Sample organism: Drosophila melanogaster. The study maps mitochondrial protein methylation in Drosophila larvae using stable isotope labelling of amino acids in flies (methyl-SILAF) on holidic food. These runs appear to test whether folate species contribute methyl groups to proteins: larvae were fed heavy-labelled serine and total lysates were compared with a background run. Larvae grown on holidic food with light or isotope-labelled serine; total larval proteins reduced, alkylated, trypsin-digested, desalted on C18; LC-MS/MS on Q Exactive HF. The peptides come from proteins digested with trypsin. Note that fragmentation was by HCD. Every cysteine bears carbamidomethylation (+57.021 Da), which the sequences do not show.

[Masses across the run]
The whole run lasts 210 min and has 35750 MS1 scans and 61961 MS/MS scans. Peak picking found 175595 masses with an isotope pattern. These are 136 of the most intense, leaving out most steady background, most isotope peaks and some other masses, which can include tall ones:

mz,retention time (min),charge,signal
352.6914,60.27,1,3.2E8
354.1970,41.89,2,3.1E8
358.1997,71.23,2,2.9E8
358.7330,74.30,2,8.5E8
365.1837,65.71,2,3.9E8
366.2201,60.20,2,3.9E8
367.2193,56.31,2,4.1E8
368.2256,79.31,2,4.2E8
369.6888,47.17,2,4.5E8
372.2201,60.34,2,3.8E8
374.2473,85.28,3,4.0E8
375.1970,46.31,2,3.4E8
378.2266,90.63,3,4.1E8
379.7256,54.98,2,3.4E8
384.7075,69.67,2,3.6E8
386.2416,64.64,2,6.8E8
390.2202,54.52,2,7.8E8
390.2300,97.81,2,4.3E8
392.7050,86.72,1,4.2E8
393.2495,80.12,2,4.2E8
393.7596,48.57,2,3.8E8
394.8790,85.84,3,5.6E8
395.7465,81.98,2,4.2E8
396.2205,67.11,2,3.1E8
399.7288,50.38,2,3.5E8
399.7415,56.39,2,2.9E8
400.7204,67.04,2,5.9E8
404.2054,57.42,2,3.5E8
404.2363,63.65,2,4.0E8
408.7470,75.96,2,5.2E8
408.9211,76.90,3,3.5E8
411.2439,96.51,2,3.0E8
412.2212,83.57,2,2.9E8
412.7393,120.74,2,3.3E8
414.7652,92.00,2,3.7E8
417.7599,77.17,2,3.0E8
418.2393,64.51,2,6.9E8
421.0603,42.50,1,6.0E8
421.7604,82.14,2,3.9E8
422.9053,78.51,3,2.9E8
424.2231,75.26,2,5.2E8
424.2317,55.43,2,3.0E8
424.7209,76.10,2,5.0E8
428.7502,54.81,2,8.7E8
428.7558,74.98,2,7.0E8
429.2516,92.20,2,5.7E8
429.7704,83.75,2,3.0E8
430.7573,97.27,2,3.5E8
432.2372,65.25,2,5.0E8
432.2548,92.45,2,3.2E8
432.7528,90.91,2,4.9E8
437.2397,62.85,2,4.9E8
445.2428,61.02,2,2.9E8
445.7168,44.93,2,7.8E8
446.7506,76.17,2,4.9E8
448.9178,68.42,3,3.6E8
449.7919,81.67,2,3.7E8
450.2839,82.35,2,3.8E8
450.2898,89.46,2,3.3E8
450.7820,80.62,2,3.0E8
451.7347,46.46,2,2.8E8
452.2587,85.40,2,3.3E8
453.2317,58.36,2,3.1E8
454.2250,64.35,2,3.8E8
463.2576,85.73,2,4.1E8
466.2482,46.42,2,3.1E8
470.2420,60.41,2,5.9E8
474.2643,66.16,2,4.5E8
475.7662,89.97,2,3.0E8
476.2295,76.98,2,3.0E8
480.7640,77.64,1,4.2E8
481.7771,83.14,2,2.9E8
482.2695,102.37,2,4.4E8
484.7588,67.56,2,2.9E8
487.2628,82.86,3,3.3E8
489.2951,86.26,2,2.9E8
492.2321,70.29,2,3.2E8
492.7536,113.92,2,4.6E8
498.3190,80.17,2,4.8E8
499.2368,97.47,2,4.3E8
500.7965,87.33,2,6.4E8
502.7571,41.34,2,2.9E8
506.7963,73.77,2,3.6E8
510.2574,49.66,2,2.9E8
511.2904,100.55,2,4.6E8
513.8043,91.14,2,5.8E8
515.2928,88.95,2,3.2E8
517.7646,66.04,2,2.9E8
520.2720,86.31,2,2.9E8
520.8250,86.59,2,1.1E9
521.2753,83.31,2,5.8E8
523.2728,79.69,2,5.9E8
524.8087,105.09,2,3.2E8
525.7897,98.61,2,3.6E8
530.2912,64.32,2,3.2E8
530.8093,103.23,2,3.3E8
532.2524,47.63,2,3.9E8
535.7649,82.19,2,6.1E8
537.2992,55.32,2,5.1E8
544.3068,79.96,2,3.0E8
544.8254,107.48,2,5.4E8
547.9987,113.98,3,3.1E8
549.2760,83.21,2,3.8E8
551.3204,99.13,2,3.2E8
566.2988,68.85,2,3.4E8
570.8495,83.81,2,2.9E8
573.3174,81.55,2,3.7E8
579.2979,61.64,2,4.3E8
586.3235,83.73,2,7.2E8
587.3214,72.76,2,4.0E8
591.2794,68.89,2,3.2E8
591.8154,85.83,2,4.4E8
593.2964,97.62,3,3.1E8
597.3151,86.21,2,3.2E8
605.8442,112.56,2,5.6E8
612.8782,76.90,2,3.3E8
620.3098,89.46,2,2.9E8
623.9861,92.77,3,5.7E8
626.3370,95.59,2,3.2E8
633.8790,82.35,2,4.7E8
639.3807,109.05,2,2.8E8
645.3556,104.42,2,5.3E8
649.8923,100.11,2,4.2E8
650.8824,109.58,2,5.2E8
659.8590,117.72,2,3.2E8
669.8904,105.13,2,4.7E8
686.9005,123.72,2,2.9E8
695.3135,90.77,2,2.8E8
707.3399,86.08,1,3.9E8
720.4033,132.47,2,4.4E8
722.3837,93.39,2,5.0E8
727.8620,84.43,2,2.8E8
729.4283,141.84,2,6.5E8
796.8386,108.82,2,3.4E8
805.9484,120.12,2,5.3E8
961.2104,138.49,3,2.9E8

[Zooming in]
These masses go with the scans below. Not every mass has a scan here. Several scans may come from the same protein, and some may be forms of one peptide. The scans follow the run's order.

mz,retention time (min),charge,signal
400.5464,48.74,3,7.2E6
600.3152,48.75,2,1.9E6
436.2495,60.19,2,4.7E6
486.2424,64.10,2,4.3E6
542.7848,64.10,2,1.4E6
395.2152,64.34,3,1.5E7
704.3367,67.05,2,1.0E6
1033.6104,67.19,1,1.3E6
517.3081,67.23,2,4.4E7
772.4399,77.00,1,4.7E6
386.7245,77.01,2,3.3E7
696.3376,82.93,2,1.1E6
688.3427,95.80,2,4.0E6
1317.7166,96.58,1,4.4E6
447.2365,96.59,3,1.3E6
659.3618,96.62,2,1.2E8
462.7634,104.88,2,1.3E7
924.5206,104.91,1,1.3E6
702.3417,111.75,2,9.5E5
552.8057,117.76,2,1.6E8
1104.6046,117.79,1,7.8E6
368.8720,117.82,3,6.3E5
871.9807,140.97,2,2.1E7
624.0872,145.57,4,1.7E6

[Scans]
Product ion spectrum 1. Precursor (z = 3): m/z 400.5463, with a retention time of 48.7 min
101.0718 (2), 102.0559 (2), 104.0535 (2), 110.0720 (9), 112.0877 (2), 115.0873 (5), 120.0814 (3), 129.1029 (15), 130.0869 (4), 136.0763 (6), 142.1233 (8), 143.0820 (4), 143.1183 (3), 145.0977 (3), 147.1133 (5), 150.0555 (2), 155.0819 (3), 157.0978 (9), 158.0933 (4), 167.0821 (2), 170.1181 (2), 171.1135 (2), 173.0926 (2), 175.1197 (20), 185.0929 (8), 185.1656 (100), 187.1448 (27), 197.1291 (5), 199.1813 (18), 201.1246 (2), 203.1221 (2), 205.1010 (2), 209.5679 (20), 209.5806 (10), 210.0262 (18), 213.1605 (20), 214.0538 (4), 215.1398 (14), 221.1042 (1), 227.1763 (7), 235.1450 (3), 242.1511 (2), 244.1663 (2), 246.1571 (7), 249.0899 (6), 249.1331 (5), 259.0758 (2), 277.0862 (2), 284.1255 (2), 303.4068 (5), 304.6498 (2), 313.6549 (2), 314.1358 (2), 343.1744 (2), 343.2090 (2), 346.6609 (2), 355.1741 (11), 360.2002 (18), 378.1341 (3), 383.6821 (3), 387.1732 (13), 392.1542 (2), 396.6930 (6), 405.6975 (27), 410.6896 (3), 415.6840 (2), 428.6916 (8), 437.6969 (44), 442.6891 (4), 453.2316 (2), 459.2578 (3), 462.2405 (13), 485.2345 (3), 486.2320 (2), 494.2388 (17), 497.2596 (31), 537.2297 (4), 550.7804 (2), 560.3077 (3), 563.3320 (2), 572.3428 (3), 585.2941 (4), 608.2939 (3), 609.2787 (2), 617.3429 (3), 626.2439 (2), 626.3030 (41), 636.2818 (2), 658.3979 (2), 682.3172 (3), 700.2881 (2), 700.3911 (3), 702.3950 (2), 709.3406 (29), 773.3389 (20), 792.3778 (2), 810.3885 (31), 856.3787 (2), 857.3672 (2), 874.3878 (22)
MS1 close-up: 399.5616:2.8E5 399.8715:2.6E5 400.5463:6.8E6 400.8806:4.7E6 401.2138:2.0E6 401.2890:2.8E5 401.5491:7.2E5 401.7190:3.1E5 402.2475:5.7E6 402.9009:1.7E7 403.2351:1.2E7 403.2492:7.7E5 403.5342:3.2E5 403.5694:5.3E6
First choice: VIITM[+15.9949]EHNAR
Confidence: 0.99
Runners-up: nothing close
Interpreted peaks:
  175.1197 y1
  246.1571 y2
  360.2002 y3
  497.2596 y4
  249.1331 y4²⁺
  626.3030 y5
  313.6549 y5²⁺
  773.3389 y6
  387.1732 y6²⁺
  874.3878 y7
  437.6969 y7²⁺
  494.2388 y8²⁺
  550.7804 y9²⁺
  213.1605 b2
  158.0933 y1-NH3
  343.1744 y3-NH3
  608.2939 y5-H2O
  609.2787 y5-NH3
  304.6498 y5-H2O²⁺
  709.3406 y6-CH4SO
  355.1741 y6-CH4SO²⁺
  810.3885 y7-CH4SO
  856.3787 y7-H2O
  857.3672 y7-NH3
  405.6975 y7-CH4SO²⁺
  428.6916 y7-H2O²⁺
  462.2405 y8-CH4SO²⁺
  485.2345 y8-H2O²⁺
  185.1656 a2
  187.1448 internal IT-CO
  197.1291 internal IT-H2O
  199.1813 internal II-CO
  215.1398 internal IT
  227.1763 internal II
  249.0899 internal TM[+15.9949]
  259.0758 internal M[+15.9949]E-H2O
  277.0862 internal M[+15.9949]E
  378.1341 internal TM[+15.9949]E
  102.0559 imm. E
  104.0535 imm. M
  110.0720 imm. H
  112.0877 imm. R-NH3

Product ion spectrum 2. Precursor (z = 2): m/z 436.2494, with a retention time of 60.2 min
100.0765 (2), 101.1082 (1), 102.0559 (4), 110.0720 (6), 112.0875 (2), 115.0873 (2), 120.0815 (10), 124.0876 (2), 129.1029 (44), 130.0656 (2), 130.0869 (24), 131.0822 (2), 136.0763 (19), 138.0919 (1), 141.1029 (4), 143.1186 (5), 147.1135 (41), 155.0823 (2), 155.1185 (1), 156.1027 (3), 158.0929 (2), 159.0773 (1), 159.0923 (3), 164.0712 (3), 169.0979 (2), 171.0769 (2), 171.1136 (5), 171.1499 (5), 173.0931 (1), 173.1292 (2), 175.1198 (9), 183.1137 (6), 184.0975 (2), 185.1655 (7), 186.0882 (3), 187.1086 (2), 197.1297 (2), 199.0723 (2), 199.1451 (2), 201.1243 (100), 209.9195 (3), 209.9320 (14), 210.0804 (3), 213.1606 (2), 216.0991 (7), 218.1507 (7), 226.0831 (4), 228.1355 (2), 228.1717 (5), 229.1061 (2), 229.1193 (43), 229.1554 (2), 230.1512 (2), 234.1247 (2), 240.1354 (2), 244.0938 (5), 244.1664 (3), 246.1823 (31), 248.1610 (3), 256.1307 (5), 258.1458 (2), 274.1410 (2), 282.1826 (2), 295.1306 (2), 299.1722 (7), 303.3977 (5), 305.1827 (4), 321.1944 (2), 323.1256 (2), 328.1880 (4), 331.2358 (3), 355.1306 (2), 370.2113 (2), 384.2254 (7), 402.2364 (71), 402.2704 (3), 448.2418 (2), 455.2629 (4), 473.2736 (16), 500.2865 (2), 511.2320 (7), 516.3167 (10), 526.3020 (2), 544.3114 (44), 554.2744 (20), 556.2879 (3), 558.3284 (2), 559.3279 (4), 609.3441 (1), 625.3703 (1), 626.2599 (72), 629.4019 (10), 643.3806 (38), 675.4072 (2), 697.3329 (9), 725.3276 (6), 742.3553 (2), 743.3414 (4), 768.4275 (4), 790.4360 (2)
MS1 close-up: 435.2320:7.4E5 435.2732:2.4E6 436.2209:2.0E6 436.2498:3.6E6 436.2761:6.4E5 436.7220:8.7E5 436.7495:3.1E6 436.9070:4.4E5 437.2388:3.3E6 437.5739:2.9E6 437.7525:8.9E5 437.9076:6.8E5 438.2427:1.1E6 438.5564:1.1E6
First choice: DLVAAPGTK
Confidence: 0.99
Runners-up: nothing close
Interpreted peaks:
  147.1135 y1
  248.1610 y2
  305.1827 y3
  402.2364 y4
  473.2736 y5
  544.3114 y6
  643.3806 y7
  229.1193 b2
  328.1880 b3
  129.1029 y1-H2O
  130.0869 y1-NH3
  230.1512 y2-H2O
  384.2254 y4-H2O
  455.2629 y5-H2O
  228.1355 y5-H2O²⁺
  526.3020 y6-H2O
  625.3703 y7-H2O
  201.1243 a2
  131.0822 internal GT-CO
  141.1029 internal AP-CO
  143.1186 internal VA-CO
  155.0823 internal PG
  159.0773 internal GT
  169.0979 internal AP
  171.1136 internal VA
  185.1655 internal LV-CO
  213.1606 internal LV
  240.1354 internal AAP
  256.1307 internal PGT
  101.1082 imm. K

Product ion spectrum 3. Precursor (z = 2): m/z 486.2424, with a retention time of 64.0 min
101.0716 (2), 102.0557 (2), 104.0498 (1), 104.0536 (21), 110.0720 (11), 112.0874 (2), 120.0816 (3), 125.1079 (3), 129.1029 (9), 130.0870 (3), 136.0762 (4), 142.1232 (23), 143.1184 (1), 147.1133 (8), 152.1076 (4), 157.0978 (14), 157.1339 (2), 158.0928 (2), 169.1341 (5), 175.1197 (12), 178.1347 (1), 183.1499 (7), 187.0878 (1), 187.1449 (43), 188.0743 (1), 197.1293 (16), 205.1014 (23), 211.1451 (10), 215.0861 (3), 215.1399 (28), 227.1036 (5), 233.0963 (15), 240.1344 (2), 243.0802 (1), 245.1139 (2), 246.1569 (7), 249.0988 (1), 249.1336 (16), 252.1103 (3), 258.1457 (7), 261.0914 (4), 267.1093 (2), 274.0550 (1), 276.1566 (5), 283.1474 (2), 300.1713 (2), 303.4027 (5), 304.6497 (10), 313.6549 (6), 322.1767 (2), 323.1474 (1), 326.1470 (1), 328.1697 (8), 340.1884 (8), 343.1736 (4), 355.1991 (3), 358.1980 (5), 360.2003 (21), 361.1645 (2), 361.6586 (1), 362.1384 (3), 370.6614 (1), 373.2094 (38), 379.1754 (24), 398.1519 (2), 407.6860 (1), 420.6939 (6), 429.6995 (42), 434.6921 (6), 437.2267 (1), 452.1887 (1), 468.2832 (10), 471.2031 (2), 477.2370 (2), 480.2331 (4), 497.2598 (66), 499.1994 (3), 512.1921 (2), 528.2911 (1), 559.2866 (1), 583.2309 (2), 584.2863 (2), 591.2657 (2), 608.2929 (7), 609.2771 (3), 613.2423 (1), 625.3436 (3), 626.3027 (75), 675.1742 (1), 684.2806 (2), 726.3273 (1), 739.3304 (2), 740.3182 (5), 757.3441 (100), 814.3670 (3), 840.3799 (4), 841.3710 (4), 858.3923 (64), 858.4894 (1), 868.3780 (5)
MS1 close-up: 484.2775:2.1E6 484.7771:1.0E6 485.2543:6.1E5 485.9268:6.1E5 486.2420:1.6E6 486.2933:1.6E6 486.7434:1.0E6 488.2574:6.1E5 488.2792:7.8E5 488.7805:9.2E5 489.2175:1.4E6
Against scan 1, this peptide measures about 228.15 Da lighter. Recurring here: scan 1's y1, y2, y3, y4, y4²⁺, y5 and y5²⁺.
First choice: ITMEHNAR
Confidence: 0.99
Runners-up: nothing close
Interpreted peaks:
  175.1197 y1
  246.1569 y2
  360.2003 y3
  497.2598 y4
  249.1336 y4²⁺
  626.3027 y5
  313.6549 y5²⁺
  757.3441 y6
  379.1754 y6²⁺
  858.3923 y7
  429.6995 y7²⁺
  215.1399 b2
  726.3273 b6
  158.0928 y1-NH3
  343.1736 y3-NH3
  480.2331 y4-NH3
  608.2929 y5-H2O
  609.2771 y5-NH3
  304.6497 y5-H2O²⁺
  739.3304 y6-H2O
  740.3182 y6-NH3
  370.6614 y6-NH3²⁺
  840.3799 y7-H2O
  841.3710 y7-NH3
  420.6939 y7-H2O²⁺
  197.1293 b2-H2O
  328.1697 b3-H2O
  187.1449 a2
  477.2370 parent-H2O²⁺
  205.1014 internal TM-CO
  215.0861 internal TM-H2O
  233.0963 internal TM
  243.0802 internal ME-H2O
  249.0988 internal EH-H2O
  252.1103 internal HN
  261.0914 internal ME
  267.1093 internal EH
  323.1474 internal HNA
  362.1384 internal TME
  398.1519 internal MEH
  452.1887 internal EHNA
  499.1994 internal TMEH
  512.1921 internal MEHN
  102.0557 imm. E
  104.0536 imm. M
  110.0720 imm. H
  112.0874 imm. R-NH3

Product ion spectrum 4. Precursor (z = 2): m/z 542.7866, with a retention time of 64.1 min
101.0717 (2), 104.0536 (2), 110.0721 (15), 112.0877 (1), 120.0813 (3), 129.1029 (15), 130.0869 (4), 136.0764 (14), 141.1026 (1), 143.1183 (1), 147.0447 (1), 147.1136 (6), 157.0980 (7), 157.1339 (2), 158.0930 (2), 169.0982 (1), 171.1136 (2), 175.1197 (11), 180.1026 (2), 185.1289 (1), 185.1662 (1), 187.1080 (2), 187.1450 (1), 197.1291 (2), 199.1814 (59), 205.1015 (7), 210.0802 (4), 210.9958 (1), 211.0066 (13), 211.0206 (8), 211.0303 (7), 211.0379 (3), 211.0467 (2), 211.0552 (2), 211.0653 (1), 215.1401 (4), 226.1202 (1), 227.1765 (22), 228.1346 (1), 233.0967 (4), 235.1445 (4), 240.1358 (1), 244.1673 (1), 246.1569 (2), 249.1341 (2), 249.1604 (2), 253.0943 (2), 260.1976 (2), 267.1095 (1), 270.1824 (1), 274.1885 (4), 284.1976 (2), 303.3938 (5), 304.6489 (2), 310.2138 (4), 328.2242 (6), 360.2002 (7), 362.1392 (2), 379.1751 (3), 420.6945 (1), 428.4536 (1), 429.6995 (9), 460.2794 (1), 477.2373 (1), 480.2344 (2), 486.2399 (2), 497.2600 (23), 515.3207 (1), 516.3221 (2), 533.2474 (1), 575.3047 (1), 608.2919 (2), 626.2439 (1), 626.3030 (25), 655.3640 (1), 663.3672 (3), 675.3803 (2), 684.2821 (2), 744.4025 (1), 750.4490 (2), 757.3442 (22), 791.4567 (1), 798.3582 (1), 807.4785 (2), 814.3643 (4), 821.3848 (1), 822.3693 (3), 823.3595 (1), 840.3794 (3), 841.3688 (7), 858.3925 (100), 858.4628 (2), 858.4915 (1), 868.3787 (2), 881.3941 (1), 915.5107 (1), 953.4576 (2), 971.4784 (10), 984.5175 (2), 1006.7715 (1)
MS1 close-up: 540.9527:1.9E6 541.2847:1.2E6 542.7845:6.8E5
Compared with scan 3, this peptide measures about 113.09 Da heavier. The two peak together, so the shorter may have broken off the longer in the ion source. Recurring here: scan 3's y3, y4, y4²⁺, y5, y6, y6²⁺, y7 and y7²⁺. Moved by the same mass: scan 3's b2 to 328.2242 (b3 here).
First choice: IITMEHNAR
Confidence: 0.99
Runners-up: nothing close
Interpreted peaks:
  175.1197 y1
  246.1569 y2
  360.2002 y3
  497.2600 y4
  249.1341 y4²⁺
  626.3030 y5
  757.3442 y6
  379.1751 y6²⁺
  858.3925 y7
  429.6995 y7²⁺
  971.4784 y8
  486.2399 y8²⁺
  227.1765 b2
  328.2242 b3
  158.0930 y1-NH3
  480.2344 y4-NH3
  608.2919 y5-H2O
  304.6489 y5-H2O²⁺
  840.3794 y7-H2O
  841.3688 y7-NH3
  420.6945 y7-H2O²⁺
  953.4576 y8-H2O
  477.2373 y8-H2O²⁺
  310.2138 b3-H2O
  199.1814 a2
  187.1450 internal IT-CO
  197.1291 internal IT-H2O
  205.1015 internal TM-CO
  215.1401 internal IT
  233.0967 internal TM
  267.1095 internal EH
  362.1392 internal TME
  104.0536 imm. M
  110.0721 imm. H
  112.0877 imm. R-NH3

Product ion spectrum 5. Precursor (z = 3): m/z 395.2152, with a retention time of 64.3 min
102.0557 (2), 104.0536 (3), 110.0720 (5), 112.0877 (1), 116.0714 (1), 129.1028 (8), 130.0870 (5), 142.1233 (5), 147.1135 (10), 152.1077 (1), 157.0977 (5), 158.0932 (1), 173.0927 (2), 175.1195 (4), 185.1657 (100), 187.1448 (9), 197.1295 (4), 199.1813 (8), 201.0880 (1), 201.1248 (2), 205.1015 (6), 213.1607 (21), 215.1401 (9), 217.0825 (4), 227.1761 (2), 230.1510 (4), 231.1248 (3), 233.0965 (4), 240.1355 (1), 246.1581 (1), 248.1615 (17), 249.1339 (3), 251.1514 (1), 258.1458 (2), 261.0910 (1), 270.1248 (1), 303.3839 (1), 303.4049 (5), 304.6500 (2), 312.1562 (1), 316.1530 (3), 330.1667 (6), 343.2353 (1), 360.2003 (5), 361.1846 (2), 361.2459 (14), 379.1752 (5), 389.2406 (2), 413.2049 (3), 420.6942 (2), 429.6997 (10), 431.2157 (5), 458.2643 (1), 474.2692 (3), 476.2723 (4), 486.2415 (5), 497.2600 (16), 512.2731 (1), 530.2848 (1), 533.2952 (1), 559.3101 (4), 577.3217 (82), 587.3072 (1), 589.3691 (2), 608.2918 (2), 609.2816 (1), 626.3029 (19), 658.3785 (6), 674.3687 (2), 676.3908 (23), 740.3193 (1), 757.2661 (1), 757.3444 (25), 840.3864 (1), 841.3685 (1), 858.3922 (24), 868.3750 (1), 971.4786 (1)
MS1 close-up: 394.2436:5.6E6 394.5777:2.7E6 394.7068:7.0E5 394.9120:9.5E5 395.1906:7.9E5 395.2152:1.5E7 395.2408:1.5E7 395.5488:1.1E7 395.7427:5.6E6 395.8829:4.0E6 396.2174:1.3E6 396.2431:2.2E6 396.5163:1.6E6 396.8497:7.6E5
Against scan 1, the neutral mass is about 15.99 Da lighter. Recurring here: scan 1's b2, y1, y2, y3, y4, y4²⁺ and y5. Shifted by that mass, divided by the ion's charge: that scan's y6 to 757.3444, y6²⁺ to 379.1752, y7 to 858.3922, y7²⁺ to 429.6997, y8²⁺ to 486.2415.
First choice: VIITMEHNAR
Confidence: 0.99
Runners-up: nothing close
Interpreted peaks:
  175.1195 y1
  246.1581 y2
  360.2003 y3
  497.2600 y4
  249.1339 y4²⁺
  626.3029 y5
  757.3444 y6
  379.1752 y6²⁺
  858.3922 y7
  429.6997 y7²⁺
  971.4786 y8
  486.2415 y8²⁺
  213.1607 b2
  158.0932 y1-NH3
  608.2918 y5-H2O
  609.2816 y5-NH3
  304.6500 y5-H2O²⁺
  740.3193 y6-NH3
  840.3864 y7-H2O
  841.3685 y7-NH3
  420.6942 y7-H2O²⁺
  185.1657 a2
  187.1448 internal IT-CO
  197.1295 internal IT-H2O
  199.1813 internal II-CO
  205.1015 internal TM-CO
  215.1401 internal IT
  227.1761 internal II
  233.0965 internal TM
  261.0910 internal ME
  102.0557 imm. E
  104.0536 imm. M
  110.0720 imm. H
  112.0877 imm. R-NH3

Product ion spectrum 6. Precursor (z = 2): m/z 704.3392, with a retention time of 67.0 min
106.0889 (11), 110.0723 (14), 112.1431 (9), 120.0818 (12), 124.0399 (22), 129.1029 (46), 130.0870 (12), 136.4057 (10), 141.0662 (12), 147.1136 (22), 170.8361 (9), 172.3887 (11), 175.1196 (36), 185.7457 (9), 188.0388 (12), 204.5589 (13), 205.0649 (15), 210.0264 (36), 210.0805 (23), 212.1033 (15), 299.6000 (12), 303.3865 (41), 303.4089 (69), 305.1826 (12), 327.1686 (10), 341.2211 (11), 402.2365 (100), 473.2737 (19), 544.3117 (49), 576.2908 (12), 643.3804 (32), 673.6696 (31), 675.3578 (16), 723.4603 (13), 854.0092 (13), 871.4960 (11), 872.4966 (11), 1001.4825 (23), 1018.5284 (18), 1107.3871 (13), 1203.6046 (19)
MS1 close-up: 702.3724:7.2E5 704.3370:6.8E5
Against scan 2, this peptide measures about 536.18 Da heavier. The peaks in common include scan 2's y1, y3, y4, y5, y6 and y7.
First choice: GM[+15.9949]GGAM[+15.9949]DLVAAPGTK
Confidence: 0.99
Runners-up: nothing close
Interpreted peaks:
  147.1136 y1
  305.1826 y3
  402.2365 y4
  473.2737 y5
  544.3117 y6
  643.3804 y7
  871.4960 y9
  1018.5284 y10
  1203.6046 y13
  205.0649 b2
  129.1029 y1-H2O
  130.0870 y1-NH3
  141.0662 b2-CH4SO
  327.1686 internal APGT
  872.4966 y9+i

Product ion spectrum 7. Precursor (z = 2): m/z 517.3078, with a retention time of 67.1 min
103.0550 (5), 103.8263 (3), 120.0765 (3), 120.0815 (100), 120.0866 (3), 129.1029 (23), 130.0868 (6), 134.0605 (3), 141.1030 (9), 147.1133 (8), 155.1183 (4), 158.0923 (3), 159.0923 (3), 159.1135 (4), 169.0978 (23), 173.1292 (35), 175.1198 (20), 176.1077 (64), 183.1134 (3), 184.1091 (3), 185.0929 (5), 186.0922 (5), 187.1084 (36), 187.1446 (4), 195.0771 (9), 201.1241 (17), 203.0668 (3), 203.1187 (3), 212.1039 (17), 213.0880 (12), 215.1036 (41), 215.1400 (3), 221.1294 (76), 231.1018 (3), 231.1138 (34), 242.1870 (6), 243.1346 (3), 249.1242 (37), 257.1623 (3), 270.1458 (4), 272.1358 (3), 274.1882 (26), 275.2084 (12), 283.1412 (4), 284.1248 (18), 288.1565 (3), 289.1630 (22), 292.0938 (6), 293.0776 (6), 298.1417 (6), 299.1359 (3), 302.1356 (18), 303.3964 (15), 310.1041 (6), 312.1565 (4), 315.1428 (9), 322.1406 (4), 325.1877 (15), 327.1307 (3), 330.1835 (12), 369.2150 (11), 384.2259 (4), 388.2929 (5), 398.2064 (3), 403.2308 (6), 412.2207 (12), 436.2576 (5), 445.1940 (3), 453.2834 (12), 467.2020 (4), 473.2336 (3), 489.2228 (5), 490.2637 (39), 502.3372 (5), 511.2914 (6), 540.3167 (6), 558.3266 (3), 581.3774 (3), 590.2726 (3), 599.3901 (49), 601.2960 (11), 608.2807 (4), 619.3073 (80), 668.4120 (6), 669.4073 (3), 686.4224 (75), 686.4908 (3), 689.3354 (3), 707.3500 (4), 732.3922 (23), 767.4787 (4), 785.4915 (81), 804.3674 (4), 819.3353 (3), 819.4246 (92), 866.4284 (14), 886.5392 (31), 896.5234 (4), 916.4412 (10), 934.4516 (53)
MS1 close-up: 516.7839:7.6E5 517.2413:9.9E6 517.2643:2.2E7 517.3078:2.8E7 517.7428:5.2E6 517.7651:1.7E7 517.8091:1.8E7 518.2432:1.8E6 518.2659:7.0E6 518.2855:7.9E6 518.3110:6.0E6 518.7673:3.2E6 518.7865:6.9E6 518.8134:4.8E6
First choice: FTVSPNLKK
Confidence: 0.99
Runners-up: nothing close
Interpreted peaks:
  147.1133 y1
  275.2084 y2
  388.2929 y3
  502.3372 y4
  599.3901 y5
  686.4224 y6
  785.4915 y7
  886.5392 y8
  249.1242 b2
  129.1029 y1-H2O
  130.0868 y1-NH3
  668.4120 y6-H2O
  767.4787 y7-H2O
  231.1138 b2-H2O
  330.1835 b3-H2O
  221.1294 a2
  270.1458 internal TVS-H2O
  288.1565 internal TVS
  299.1359 internal SPN
  325.1877 internal PNL
  398.2064 internal VSPN
  412.2207 internal SPNL
  453.2834 internal PNLK
  120.0815 imm. F

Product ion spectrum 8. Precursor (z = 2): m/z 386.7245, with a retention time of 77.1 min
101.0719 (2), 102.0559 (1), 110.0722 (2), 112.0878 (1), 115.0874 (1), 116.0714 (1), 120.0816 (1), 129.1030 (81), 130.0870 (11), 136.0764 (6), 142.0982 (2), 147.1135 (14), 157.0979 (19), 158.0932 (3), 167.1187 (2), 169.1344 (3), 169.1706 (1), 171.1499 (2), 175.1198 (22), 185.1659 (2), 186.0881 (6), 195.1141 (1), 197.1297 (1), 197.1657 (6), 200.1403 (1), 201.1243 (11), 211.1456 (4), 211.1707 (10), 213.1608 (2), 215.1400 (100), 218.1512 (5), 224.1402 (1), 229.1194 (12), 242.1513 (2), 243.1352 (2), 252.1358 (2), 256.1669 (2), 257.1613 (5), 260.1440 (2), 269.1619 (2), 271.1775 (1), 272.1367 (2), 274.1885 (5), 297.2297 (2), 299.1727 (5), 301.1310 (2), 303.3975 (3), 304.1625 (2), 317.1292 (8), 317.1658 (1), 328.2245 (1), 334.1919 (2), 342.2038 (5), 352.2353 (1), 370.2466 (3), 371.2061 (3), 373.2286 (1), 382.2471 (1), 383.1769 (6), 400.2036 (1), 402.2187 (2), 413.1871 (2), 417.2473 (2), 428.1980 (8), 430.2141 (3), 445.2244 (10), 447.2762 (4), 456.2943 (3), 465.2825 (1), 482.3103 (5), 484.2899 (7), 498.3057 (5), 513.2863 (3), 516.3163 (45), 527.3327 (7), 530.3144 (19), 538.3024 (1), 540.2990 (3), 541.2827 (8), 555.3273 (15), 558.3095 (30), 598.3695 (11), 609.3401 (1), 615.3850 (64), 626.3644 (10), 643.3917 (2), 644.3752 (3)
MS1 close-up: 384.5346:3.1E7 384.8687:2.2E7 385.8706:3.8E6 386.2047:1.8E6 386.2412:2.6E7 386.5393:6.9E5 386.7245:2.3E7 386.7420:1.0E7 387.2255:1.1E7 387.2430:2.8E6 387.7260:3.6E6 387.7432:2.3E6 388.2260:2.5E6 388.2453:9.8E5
First choice: KMGQIPV
Confidence: 0.85
Runners-up: nothing close
Interpreted peaks:
  215.1400 y2
  328.2245 y3
  260.1440 b2
  317.1658 b3
  445.2244 b4
  558.3095 b5
  197.1297 y2-H2O
  428.1980 b4-NH3
  540.2990 b5-H2O
  541.2827 b5-NH3
  530.3144 a5
  299.1727 internal GQI
  317.1292 internal MGQ
  430.2141 internal MGQI
  101.0719 imm. Q

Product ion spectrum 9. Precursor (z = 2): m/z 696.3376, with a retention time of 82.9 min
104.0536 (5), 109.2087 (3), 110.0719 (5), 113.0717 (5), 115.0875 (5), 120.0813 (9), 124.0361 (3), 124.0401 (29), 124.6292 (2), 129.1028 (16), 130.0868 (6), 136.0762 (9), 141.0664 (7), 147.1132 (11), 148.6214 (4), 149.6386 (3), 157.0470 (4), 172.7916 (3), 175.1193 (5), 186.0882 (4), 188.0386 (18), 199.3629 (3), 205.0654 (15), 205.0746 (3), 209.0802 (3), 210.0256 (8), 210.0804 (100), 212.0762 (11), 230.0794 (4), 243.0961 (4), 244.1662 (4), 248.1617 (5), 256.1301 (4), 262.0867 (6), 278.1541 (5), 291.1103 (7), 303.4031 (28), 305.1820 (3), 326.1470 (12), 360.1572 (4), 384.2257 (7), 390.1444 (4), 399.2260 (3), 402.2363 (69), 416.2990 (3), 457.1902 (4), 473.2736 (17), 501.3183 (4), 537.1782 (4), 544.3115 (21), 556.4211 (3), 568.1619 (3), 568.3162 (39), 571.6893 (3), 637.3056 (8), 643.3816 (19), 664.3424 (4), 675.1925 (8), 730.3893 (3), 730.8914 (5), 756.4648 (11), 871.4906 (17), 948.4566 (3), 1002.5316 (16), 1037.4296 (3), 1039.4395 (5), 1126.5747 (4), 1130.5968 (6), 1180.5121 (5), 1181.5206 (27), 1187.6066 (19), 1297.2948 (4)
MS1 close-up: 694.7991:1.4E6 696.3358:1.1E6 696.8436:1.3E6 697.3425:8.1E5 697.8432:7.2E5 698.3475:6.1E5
Compared with scan 6, this peptide measures about 16.00 Da lighter. The peaks in common include that scan's b2, y1, y3, y4, y5, y6, y7 and y9. Shifted by that mass: scan 6's y10 to 1002.5316, y13 to 1187.6066.
First choice: GM[+15.9949]GGAMDLVAAPGTK
Confidence: 0.99
Runners-up: nothing close
Interpreted peaks:
  147.1132 y1
  248.1617 y2
  305.1820 y3
  402.2363 y4
  473.2736 y5
  544.3115 y6
  643.3816 y7
  756.4648 y8
  871.4906 y9
  1002.5316 y10
  1130.5968 y12
  1187.6066 y13
  205.0654 b2
  262.0867 b3
  390.1444 b5
  129.1028 y1-H2O
  130.0868 y1-NH3
  384.2257 y4-H2O
  141.0664 b2-CH4SO
  326.1470 b5-CH4SO
  457.1902 b6-CH4SO
  664.3424 parent-CH4SO²⁺
  186.0882 internal GGA
  256.1301 internal PGT
  360.1572 internal MDL
  399.2260 internal DLVA
  104.0536 imm. M

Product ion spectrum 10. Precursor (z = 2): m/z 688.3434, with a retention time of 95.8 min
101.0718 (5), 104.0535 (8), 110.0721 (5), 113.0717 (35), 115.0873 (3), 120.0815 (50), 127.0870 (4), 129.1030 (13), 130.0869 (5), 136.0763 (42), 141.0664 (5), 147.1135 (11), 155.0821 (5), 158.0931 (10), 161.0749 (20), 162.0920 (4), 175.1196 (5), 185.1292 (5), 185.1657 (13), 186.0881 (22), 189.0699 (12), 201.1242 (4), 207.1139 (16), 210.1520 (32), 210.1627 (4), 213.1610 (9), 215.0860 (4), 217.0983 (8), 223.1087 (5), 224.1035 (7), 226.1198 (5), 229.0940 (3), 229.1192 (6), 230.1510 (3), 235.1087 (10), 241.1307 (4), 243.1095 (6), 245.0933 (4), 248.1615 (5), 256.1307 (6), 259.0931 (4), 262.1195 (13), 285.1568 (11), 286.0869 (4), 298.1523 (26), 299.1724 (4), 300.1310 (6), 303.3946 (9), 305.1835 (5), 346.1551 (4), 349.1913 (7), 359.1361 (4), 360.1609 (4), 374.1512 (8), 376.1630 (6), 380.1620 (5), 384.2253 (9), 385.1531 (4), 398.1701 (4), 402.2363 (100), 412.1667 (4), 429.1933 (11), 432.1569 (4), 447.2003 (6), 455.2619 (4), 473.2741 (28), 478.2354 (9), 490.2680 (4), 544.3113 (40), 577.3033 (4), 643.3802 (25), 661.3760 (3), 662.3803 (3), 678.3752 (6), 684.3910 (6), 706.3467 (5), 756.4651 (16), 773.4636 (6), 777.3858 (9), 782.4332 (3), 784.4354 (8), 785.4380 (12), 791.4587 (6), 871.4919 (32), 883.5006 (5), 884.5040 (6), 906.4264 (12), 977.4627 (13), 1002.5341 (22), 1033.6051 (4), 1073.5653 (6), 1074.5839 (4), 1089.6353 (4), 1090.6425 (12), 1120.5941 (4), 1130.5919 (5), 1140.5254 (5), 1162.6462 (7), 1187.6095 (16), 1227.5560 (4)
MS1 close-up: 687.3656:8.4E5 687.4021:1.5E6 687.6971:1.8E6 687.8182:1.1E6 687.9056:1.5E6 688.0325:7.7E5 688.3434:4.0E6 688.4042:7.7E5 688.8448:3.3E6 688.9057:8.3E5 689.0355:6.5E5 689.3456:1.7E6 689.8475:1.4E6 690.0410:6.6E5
Against scan 9, the neutral mass is about 15.99 Da lighter. The peaks in common include that scan's y5, y6, y7, y8, y9, y10, y12 and y13. Shifted by that mass: that scan's b5 to 374.1512.
First choice: GMGGAMDLVAAPGTK
Confidence: 0.99
Runners-up: nothing close
Interpreted peaks:
  147.1135 y1
  248.1615 y2
  305.1835 y3
  402.2363 y4
  473.2741 y5
  544.3113 y6
  643.3802 y7
  756.4651 y8
  871.4919 y9
  1002.5341 y10
  1073.5653 y11
  1130.5919 y12
  1187.6095 y13
  189.0699 b2
  374.1512 b5
  129.1030 y1-H2O
  130.0869 y1-NH3
  230.1510 y2-H2O
  384.2253 y4-H2O
  455.2619 y5-H2O
  161.0749 a2
  346.1551 a5
  186.0881 internal GGA
  226.1198 internal APG
  256.1307 internal PGT
  360.1609 internal MDL
  104.0535 imm. M

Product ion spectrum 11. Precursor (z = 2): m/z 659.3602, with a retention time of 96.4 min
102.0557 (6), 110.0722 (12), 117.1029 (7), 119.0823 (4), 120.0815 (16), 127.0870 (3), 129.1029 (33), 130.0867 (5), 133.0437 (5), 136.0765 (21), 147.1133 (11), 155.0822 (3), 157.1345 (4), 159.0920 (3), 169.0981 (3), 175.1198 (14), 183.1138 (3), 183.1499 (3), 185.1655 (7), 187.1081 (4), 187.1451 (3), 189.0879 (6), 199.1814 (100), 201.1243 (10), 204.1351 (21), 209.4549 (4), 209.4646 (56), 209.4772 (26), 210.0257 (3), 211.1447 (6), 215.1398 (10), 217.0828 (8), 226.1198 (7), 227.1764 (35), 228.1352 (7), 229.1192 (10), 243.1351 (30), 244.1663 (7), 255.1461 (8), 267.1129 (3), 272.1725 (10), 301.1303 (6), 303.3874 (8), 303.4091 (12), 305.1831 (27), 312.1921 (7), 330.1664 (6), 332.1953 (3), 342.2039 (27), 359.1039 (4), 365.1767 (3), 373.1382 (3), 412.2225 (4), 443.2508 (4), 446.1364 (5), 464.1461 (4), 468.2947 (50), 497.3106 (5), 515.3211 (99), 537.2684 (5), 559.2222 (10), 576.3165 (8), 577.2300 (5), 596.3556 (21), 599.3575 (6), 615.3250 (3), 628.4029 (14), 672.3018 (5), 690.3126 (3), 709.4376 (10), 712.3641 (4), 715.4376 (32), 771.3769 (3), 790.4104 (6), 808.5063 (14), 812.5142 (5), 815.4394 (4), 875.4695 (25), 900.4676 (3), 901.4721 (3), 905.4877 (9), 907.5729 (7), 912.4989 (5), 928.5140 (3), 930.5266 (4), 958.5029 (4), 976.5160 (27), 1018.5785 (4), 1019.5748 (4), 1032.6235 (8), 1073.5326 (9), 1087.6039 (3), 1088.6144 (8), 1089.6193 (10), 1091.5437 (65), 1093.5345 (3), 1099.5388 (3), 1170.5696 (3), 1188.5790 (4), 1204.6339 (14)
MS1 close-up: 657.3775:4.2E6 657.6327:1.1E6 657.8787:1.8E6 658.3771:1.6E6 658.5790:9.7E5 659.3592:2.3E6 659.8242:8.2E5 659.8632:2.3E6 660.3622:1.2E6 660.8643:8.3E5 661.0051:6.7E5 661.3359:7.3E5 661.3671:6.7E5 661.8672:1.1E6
First choice: ILDTCSLPLTGK
Confidence: 0.99
Runners-up: nothing close
Interpreted peaks:
  147.1133 y1
  204.1351 y2
  305.1831 y3
  515.3211 y5
  628.4029 y6
  715.4376 y7
  875.4695 y8
  976.5160 y9
  1091.5437 y10
  1204.6339 y11
  227.1764 b2
  342.2039 b3
  443.2508 b4
  690.3126 b6
  129.1029 y1-H2O
  130.0867 y1-NH3
  187.1081 y2-NH3
  497.3106 y5-H2O
  958.5029 y9-H2O
  1073.5326 y10-H2O
  537.2684 y10-H2O²⁺
  672.3018 b6-H2O
  199.1814 a2
  183.1138 internal SL-H2O
  183.1499 internal LP-CO
  187.1451 internal LT-CO
  189.0879 internal DT-CO
  201.1243 internal SL
  211.1447 internal LP
  215.1398 internal LT
  217.0828 internal DT
  229.1192 internal LD
  312.1921 internal PLT
  330.1664 internal LDT
  464.1461 internal DTCS
  133.0437 imm. C(cam)

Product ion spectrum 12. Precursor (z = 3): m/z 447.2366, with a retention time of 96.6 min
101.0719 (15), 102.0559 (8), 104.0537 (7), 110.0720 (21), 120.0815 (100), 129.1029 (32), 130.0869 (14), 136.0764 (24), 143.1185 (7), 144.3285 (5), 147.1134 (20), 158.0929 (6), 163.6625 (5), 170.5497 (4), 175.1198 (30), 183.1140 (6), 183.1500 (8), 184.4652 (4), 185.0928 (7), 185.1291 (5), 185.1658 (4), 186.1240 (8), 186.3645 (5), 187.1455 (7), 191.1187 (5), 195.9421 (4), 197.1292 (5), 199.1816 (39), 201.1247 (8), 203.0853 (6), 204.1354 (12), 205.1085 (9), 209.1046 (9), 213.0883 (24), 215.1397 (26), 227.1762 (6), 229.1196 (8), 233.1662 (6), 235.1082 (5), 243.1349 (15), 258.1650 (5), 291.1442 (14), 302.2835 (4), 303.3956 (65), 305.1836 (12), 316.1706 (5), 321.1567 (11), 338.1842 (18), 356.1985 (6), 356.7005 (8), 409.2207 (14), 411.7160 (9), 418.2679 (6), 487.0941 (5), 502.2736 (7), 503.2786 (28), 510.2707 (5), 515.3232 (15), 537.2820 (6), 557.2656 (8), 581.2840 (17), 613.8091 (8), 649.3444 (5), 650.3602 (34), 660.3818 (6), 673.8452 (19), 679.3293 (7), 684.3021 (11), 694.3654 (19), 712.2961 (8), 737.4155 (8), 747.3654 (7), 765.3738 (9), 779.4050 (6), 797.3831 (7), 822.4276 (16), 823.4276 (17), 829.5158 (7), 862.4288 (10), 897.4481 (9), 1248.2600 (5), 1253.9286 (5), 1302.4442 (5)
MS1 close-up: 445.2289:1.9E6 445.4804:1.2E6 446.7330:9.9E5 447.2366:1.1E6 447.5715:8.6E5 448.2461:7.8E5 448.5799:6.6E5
First choice: unassigned

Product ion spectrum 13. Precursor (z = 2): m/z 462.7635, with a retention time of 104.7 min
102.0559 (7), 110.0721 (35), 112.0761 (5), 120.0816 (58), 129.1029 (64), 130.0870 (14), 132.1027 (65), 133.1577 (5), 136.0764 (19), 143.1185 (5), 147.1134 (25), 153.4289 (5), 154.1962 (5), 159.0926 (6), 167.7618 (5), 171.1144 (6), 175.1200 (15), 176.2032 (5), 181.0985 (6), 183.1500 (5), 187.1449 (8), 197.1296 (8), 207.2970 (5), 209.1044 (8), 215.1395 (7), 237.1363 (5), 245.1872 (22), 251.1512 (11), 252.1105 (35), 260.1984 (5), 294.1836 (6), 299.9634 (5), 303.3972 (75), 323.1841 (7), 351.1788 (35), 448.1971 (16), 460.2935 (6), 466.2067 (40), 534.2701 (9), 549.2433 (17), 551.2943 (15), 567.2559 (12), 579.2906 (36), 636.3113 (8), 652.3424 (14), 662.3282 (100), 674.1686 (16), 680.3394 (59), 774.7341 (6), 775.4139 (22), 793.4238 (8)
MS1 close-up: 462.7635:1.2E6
First choice: GGHVDITIL
Confidence: 0.99
Runners-up: nothing close
Interpreted peaks:
  132.1027 y1
  245.1872 y2
  252.1105 b3
  351.1788 b4
  466.2067 b5
  579.2906 b6
  680.3394 b7
  793.4238 b8
  448.1971 b5-H2O
  662.3282 b7-H2O
  775.4139 b8-H2O
  323.1841 a4
  551.2943 a6
  652.3424 a7
  187.1449 internal IT-CO
  197.1296 internal IT-H2O
  215.1395 internal IT
  237.1363 internal HV
  110.0721 imm. H

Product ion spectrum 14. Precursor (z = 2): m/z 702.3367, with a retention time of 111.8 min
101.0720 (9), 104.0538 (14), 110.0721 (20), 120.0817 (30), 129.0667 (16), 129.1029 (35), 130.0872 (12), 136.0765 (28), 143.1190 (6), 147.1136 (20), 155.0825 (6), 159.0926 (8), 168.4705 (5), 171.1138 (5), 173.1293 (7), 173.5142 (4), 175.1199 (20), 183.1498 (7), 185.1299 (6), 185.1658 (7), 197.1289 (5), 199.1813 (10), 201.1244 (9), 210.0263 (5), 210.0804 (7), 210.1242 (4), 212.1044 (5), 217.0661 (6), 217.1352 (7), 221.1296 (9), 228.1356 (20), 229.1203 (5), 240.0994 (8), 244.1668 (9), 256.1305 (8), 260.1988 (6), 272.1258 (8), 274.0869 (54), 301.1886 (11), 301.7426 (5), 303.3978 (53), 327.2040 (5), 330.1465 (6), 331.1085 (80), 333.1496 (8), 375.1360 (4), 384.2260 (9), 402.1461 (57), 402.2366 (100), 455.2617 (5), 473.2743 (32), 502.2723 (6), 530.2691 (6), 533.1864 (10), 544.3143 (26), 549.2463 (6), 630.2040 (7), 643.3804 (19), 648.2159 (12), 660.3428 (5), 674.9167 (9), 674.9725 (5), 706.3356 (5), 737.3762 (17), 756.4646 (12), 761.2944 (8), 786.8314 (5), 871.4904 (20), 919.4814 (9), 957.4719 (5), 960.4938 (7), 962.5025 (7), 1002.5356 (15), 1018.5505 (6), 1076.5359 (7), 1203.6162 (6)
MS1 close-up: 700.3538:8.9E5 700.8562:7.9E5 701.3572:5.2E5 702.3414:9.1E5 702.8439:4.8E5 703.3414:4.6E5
Compared with scan 10, this peptide measures about 27.99 Da heavier. Recurring here: that scan's y1, y4, y5, y6, y7, y8, y9 and y10. Moved by the same mass: that scan's b5 to 402.1461.
First choice: [+27.9949]-GMGGAMDLVAAPGTK
Confidence: 0.90
Runners-up: nothing close
Interpreted peaks:
  147.1136 y1
  402.2366 y4
  473.2743 y5
  544.3143 y6
  643.3804 y7
  756.4646 y8
  871.4904 y9
  1002.5356 y10
  217.0661 b2
  274.0869 b3
  331.1085 b4
  402.1461 b5
  533.1864 b6
  648.2159 b7
  761.2944 b8
  129.1029 y1-H2O
  130.0872 y1-NH3
  384.2260 y4-H2O
  455.2617 y5-H2O
  630.2040 b7-H2O
  101.0720 internal GA-CO
  129.0667 internal GA
  143.1190 internal VA-CO
  155.0825 internal PG
  171.1138 internal VA
  201.1244 internal DL-CO
  229.1203 internal DL
  256.1305 internal PGT
  375.1360 internal GAMD
  104.0538 imm. M

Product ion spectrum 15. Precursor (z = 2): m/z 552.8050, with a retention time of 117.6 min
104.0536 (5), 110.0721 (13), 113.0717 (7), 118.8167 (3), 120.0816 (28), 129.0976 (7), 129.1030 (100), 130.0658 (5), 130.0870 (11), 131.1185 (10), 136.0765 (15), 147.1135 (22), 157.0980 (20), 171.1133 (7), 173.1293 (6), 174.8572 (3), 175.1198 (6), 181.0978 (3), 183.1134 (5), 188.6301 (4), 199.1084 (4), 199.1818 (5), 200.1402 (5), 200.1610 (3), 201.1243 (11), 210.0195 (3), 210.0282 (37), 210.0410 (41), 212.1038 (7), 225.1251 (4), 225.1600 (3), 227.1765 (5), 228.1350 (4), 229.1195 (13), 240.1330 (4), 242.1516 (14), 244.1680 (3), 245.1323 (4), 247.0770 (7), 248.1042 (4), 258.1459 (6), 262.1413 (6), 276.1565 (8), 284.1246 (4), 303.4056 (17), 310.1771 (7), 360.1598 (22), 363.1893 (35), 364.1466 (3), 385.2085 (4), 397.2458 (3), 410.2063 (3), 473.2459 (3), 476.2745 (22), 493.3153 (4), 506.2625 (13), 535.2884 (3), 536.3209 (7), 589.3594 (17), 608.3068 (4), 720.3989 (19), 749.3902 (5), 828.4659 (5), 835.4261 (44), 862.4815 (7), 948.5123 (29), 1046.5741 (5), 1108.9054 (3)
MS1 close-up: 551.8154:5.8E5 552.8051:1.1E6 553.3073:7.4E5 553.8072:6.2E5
First choice: GVIDMIISEK
Confidence: 0.99
Runners-up: nothing close
Interpreted peaks:
  147.1135 y1
  276.1565 y2
  363.1893 y3
  476.2745 y4
  589.3594 y5
  720.3989 y6
  835.4261 y7
  948.5123 y8
  157.0980 b2
  385.2085 b4
  130.0870 y1-NH3
  258.1459 y2-H2O
  129.1030 a2
  173.1293 internal IS-CO
  183.1134 internal IS-H2O
  199.1818 internal II-CO
  201.1243 internal IS
  227.1765 internal II
  229.1195 internal ID
  245.1323 internal MI
  247.0770 internal DM
  360.1598 internal IDM
  473.2459 internal IDMI
  104.0536 imm. M

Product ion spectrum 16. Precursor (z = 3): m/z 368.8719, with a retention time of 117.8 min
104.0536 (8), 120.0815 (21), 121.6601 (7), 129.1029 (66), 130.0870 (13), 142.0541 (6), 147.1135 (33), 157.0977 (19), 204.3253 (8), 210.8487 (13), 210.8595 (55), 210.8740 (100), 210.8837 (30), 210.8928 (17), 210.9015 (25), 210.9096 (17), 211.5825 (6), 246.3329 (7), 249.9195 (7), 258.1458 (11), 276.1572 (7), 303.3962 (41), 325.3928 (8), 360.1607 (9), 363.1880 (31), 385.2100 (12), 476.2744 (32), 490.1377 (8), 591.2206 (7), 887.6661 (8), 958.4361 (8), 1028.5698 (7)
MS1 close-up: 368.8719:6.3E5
The same neutral mass as scan 15, in a different charge state and at about the same time. Shared peaks include scan 15's b2, b4, y1, y2, y3 and y4.
First choice: GVIDMIISEK
Confidence: 0.99
Runners-up: nothing close
Interpreted peaks:
  147.1135 y1
  276.1572 y2
  363.1880 y3
  476.2744 y4
  157.0977 b2
  385.2100 b4
  130.0870 y1-NH3
  258.1458 y2-H2O
  129.1029 a2
  360.1607 internal IDM
  104.0536 imm. M

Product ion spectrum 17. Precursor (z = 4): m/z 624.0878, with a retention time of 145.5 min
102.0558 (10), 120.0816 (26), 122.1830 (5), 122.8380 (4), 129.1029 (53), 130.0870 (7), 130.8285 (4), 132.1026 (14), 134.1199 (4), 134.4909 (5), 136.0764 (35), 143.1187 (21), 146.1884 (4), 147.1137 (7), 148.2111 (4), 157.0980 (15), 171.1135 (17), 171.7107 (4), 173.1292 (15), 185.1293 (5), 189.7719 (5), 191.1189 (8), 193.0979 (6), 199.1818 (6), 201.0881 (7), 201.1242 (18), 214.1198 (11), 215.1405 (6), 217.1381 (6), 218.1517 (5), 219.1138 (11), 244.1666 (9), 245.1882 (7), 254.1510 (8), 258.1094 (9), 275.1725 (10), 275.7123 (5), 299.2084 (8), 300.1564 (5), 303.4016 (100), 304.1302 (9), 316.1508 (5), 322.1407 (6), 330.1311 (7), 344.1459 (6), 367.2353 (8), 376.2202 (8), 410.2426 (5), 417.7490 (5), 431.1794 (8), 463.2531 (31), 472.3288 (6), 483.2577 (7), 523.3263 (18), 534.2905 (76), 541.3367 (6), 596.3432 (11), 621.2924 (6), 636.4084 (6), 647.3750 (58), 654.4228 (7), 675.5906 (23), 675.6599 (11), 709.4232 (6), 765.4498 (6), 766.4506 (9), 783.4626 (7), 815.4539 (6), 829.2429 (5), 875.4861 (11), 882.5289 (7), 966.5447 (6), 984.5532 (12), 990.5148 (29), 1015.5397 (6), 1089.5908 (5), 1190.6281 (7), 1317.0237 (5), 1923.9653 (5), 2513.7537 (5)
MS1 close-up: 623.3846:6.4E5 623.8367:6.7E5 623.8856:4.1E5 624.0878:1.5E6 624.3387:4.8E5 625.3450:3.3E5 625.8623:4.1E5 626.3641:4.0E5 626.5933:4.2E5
First choice: GVGLTLIEVAEGYTVDDIIASTGAK at M+1
Confidence: 0.99
Runners-up: nothing close
Interpreted peaks:
  147.1137 y1
  218.1517 y2
  275.1725 y3
  376.2202 y4
  463.2531 y5
  534.2905 y6
  647.3750 y7
  875.4861 y9
  990.5148 y10
  1089.5908 y11
  1190.6281 y12
  157.0980 b2
  214.1198 b3
  541.3367 b6
  654.4228 b7
  783.4626 b8
  882.5289 b9
  130.0870 y1-NH3
  201.1242 y2-NH3
  410.2426 b5-H2O
  523.3263 b6-H2O
  636.4084 b7-H2O
  765.4498 b8-H2O
  129.1029 a2
  143.1187 internal GL-CO
  171.1135 internal GL
  185.1293 internal IA
  201.0881 internal AE
  215.1405 internal LT
  258.1094 internal AEG
  300.1564 internal EVA
  304.1302 internal GYT-H2O
  316.1508 internal TVD
  322.1407 internal GYT
  330.1311 internal VDD
  344.1459 internal DDI
  431.1794 internal TVDD
  102.0558 imm. E
  136.0764 imm. Y
  766.4506 b8-H2O+i

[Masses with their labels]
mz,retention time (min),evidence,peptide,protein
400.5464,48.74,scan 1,VIITM[+15.9949]EHNAR,Scot
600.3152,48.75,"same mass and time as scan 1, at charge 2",VIITM[+15.9949]EHNAR,Scot
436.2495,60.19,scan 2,DLVAAPGTK,Scot
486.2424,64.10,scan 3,ITMEHNAR,Scot
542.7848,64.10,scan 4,IITMEHNAR,Scot
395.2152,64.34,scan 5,VIITMEHNAR,Scot
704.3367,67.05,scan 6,GM[+15.9949]GGAM[+15.9949]DLVAAPGTK,Scot
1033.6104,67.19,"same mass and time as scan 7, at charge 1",FTVSPNLKK,Scot
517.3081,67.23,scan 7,FTVSPNLKK,Scot
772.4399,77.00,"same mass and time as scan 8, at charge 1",KMGQIPV,Scot
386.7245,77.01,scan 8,KMGQIPV,Scot
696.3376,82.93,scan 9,GM[+15.9949]GGAMDLVAAPGTK,Scot
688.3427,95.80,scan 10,GMGGAMDLVAAPGTK,Scot
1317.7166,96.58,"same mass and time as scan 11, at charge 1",ILDTCSLPLTGK,Scot
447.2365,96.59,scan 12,not assigned,-
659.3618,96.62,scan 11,ILDTCSLPLTGK,Scot
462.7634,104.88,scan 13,GGHVDITIL,Scot
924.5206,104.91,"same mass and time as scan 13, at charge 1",GGHVDITIL,Scot
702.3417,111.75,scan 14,[+27.9949]-GMGGAMDLVAAPGTK,Scot
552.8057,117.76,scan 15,GVIDMIISEK,Scot
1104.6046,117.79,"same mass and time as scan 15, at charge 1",GVIDMIISEK,Scot
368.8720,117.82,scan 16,GVIDMIISEK,Scot
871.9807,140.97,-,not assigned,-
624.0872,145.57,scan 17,GVGLTLIEVAEGYTVDDIIASTGAK at M+1,Scot

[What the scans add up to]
- Scans 1, 2, 3, 4, 5, 6, 7, 8, 9, 10, 11, 13, 14, 15, 16 and 17: 11 peptides of Succinyl-CoA:3-ketoacid-coenzyme A transferase, mitochondrial (Scot, Q9W058). These scans cover residues 387-395, 418-442, 448-469 and 477-516 of its 516 residues.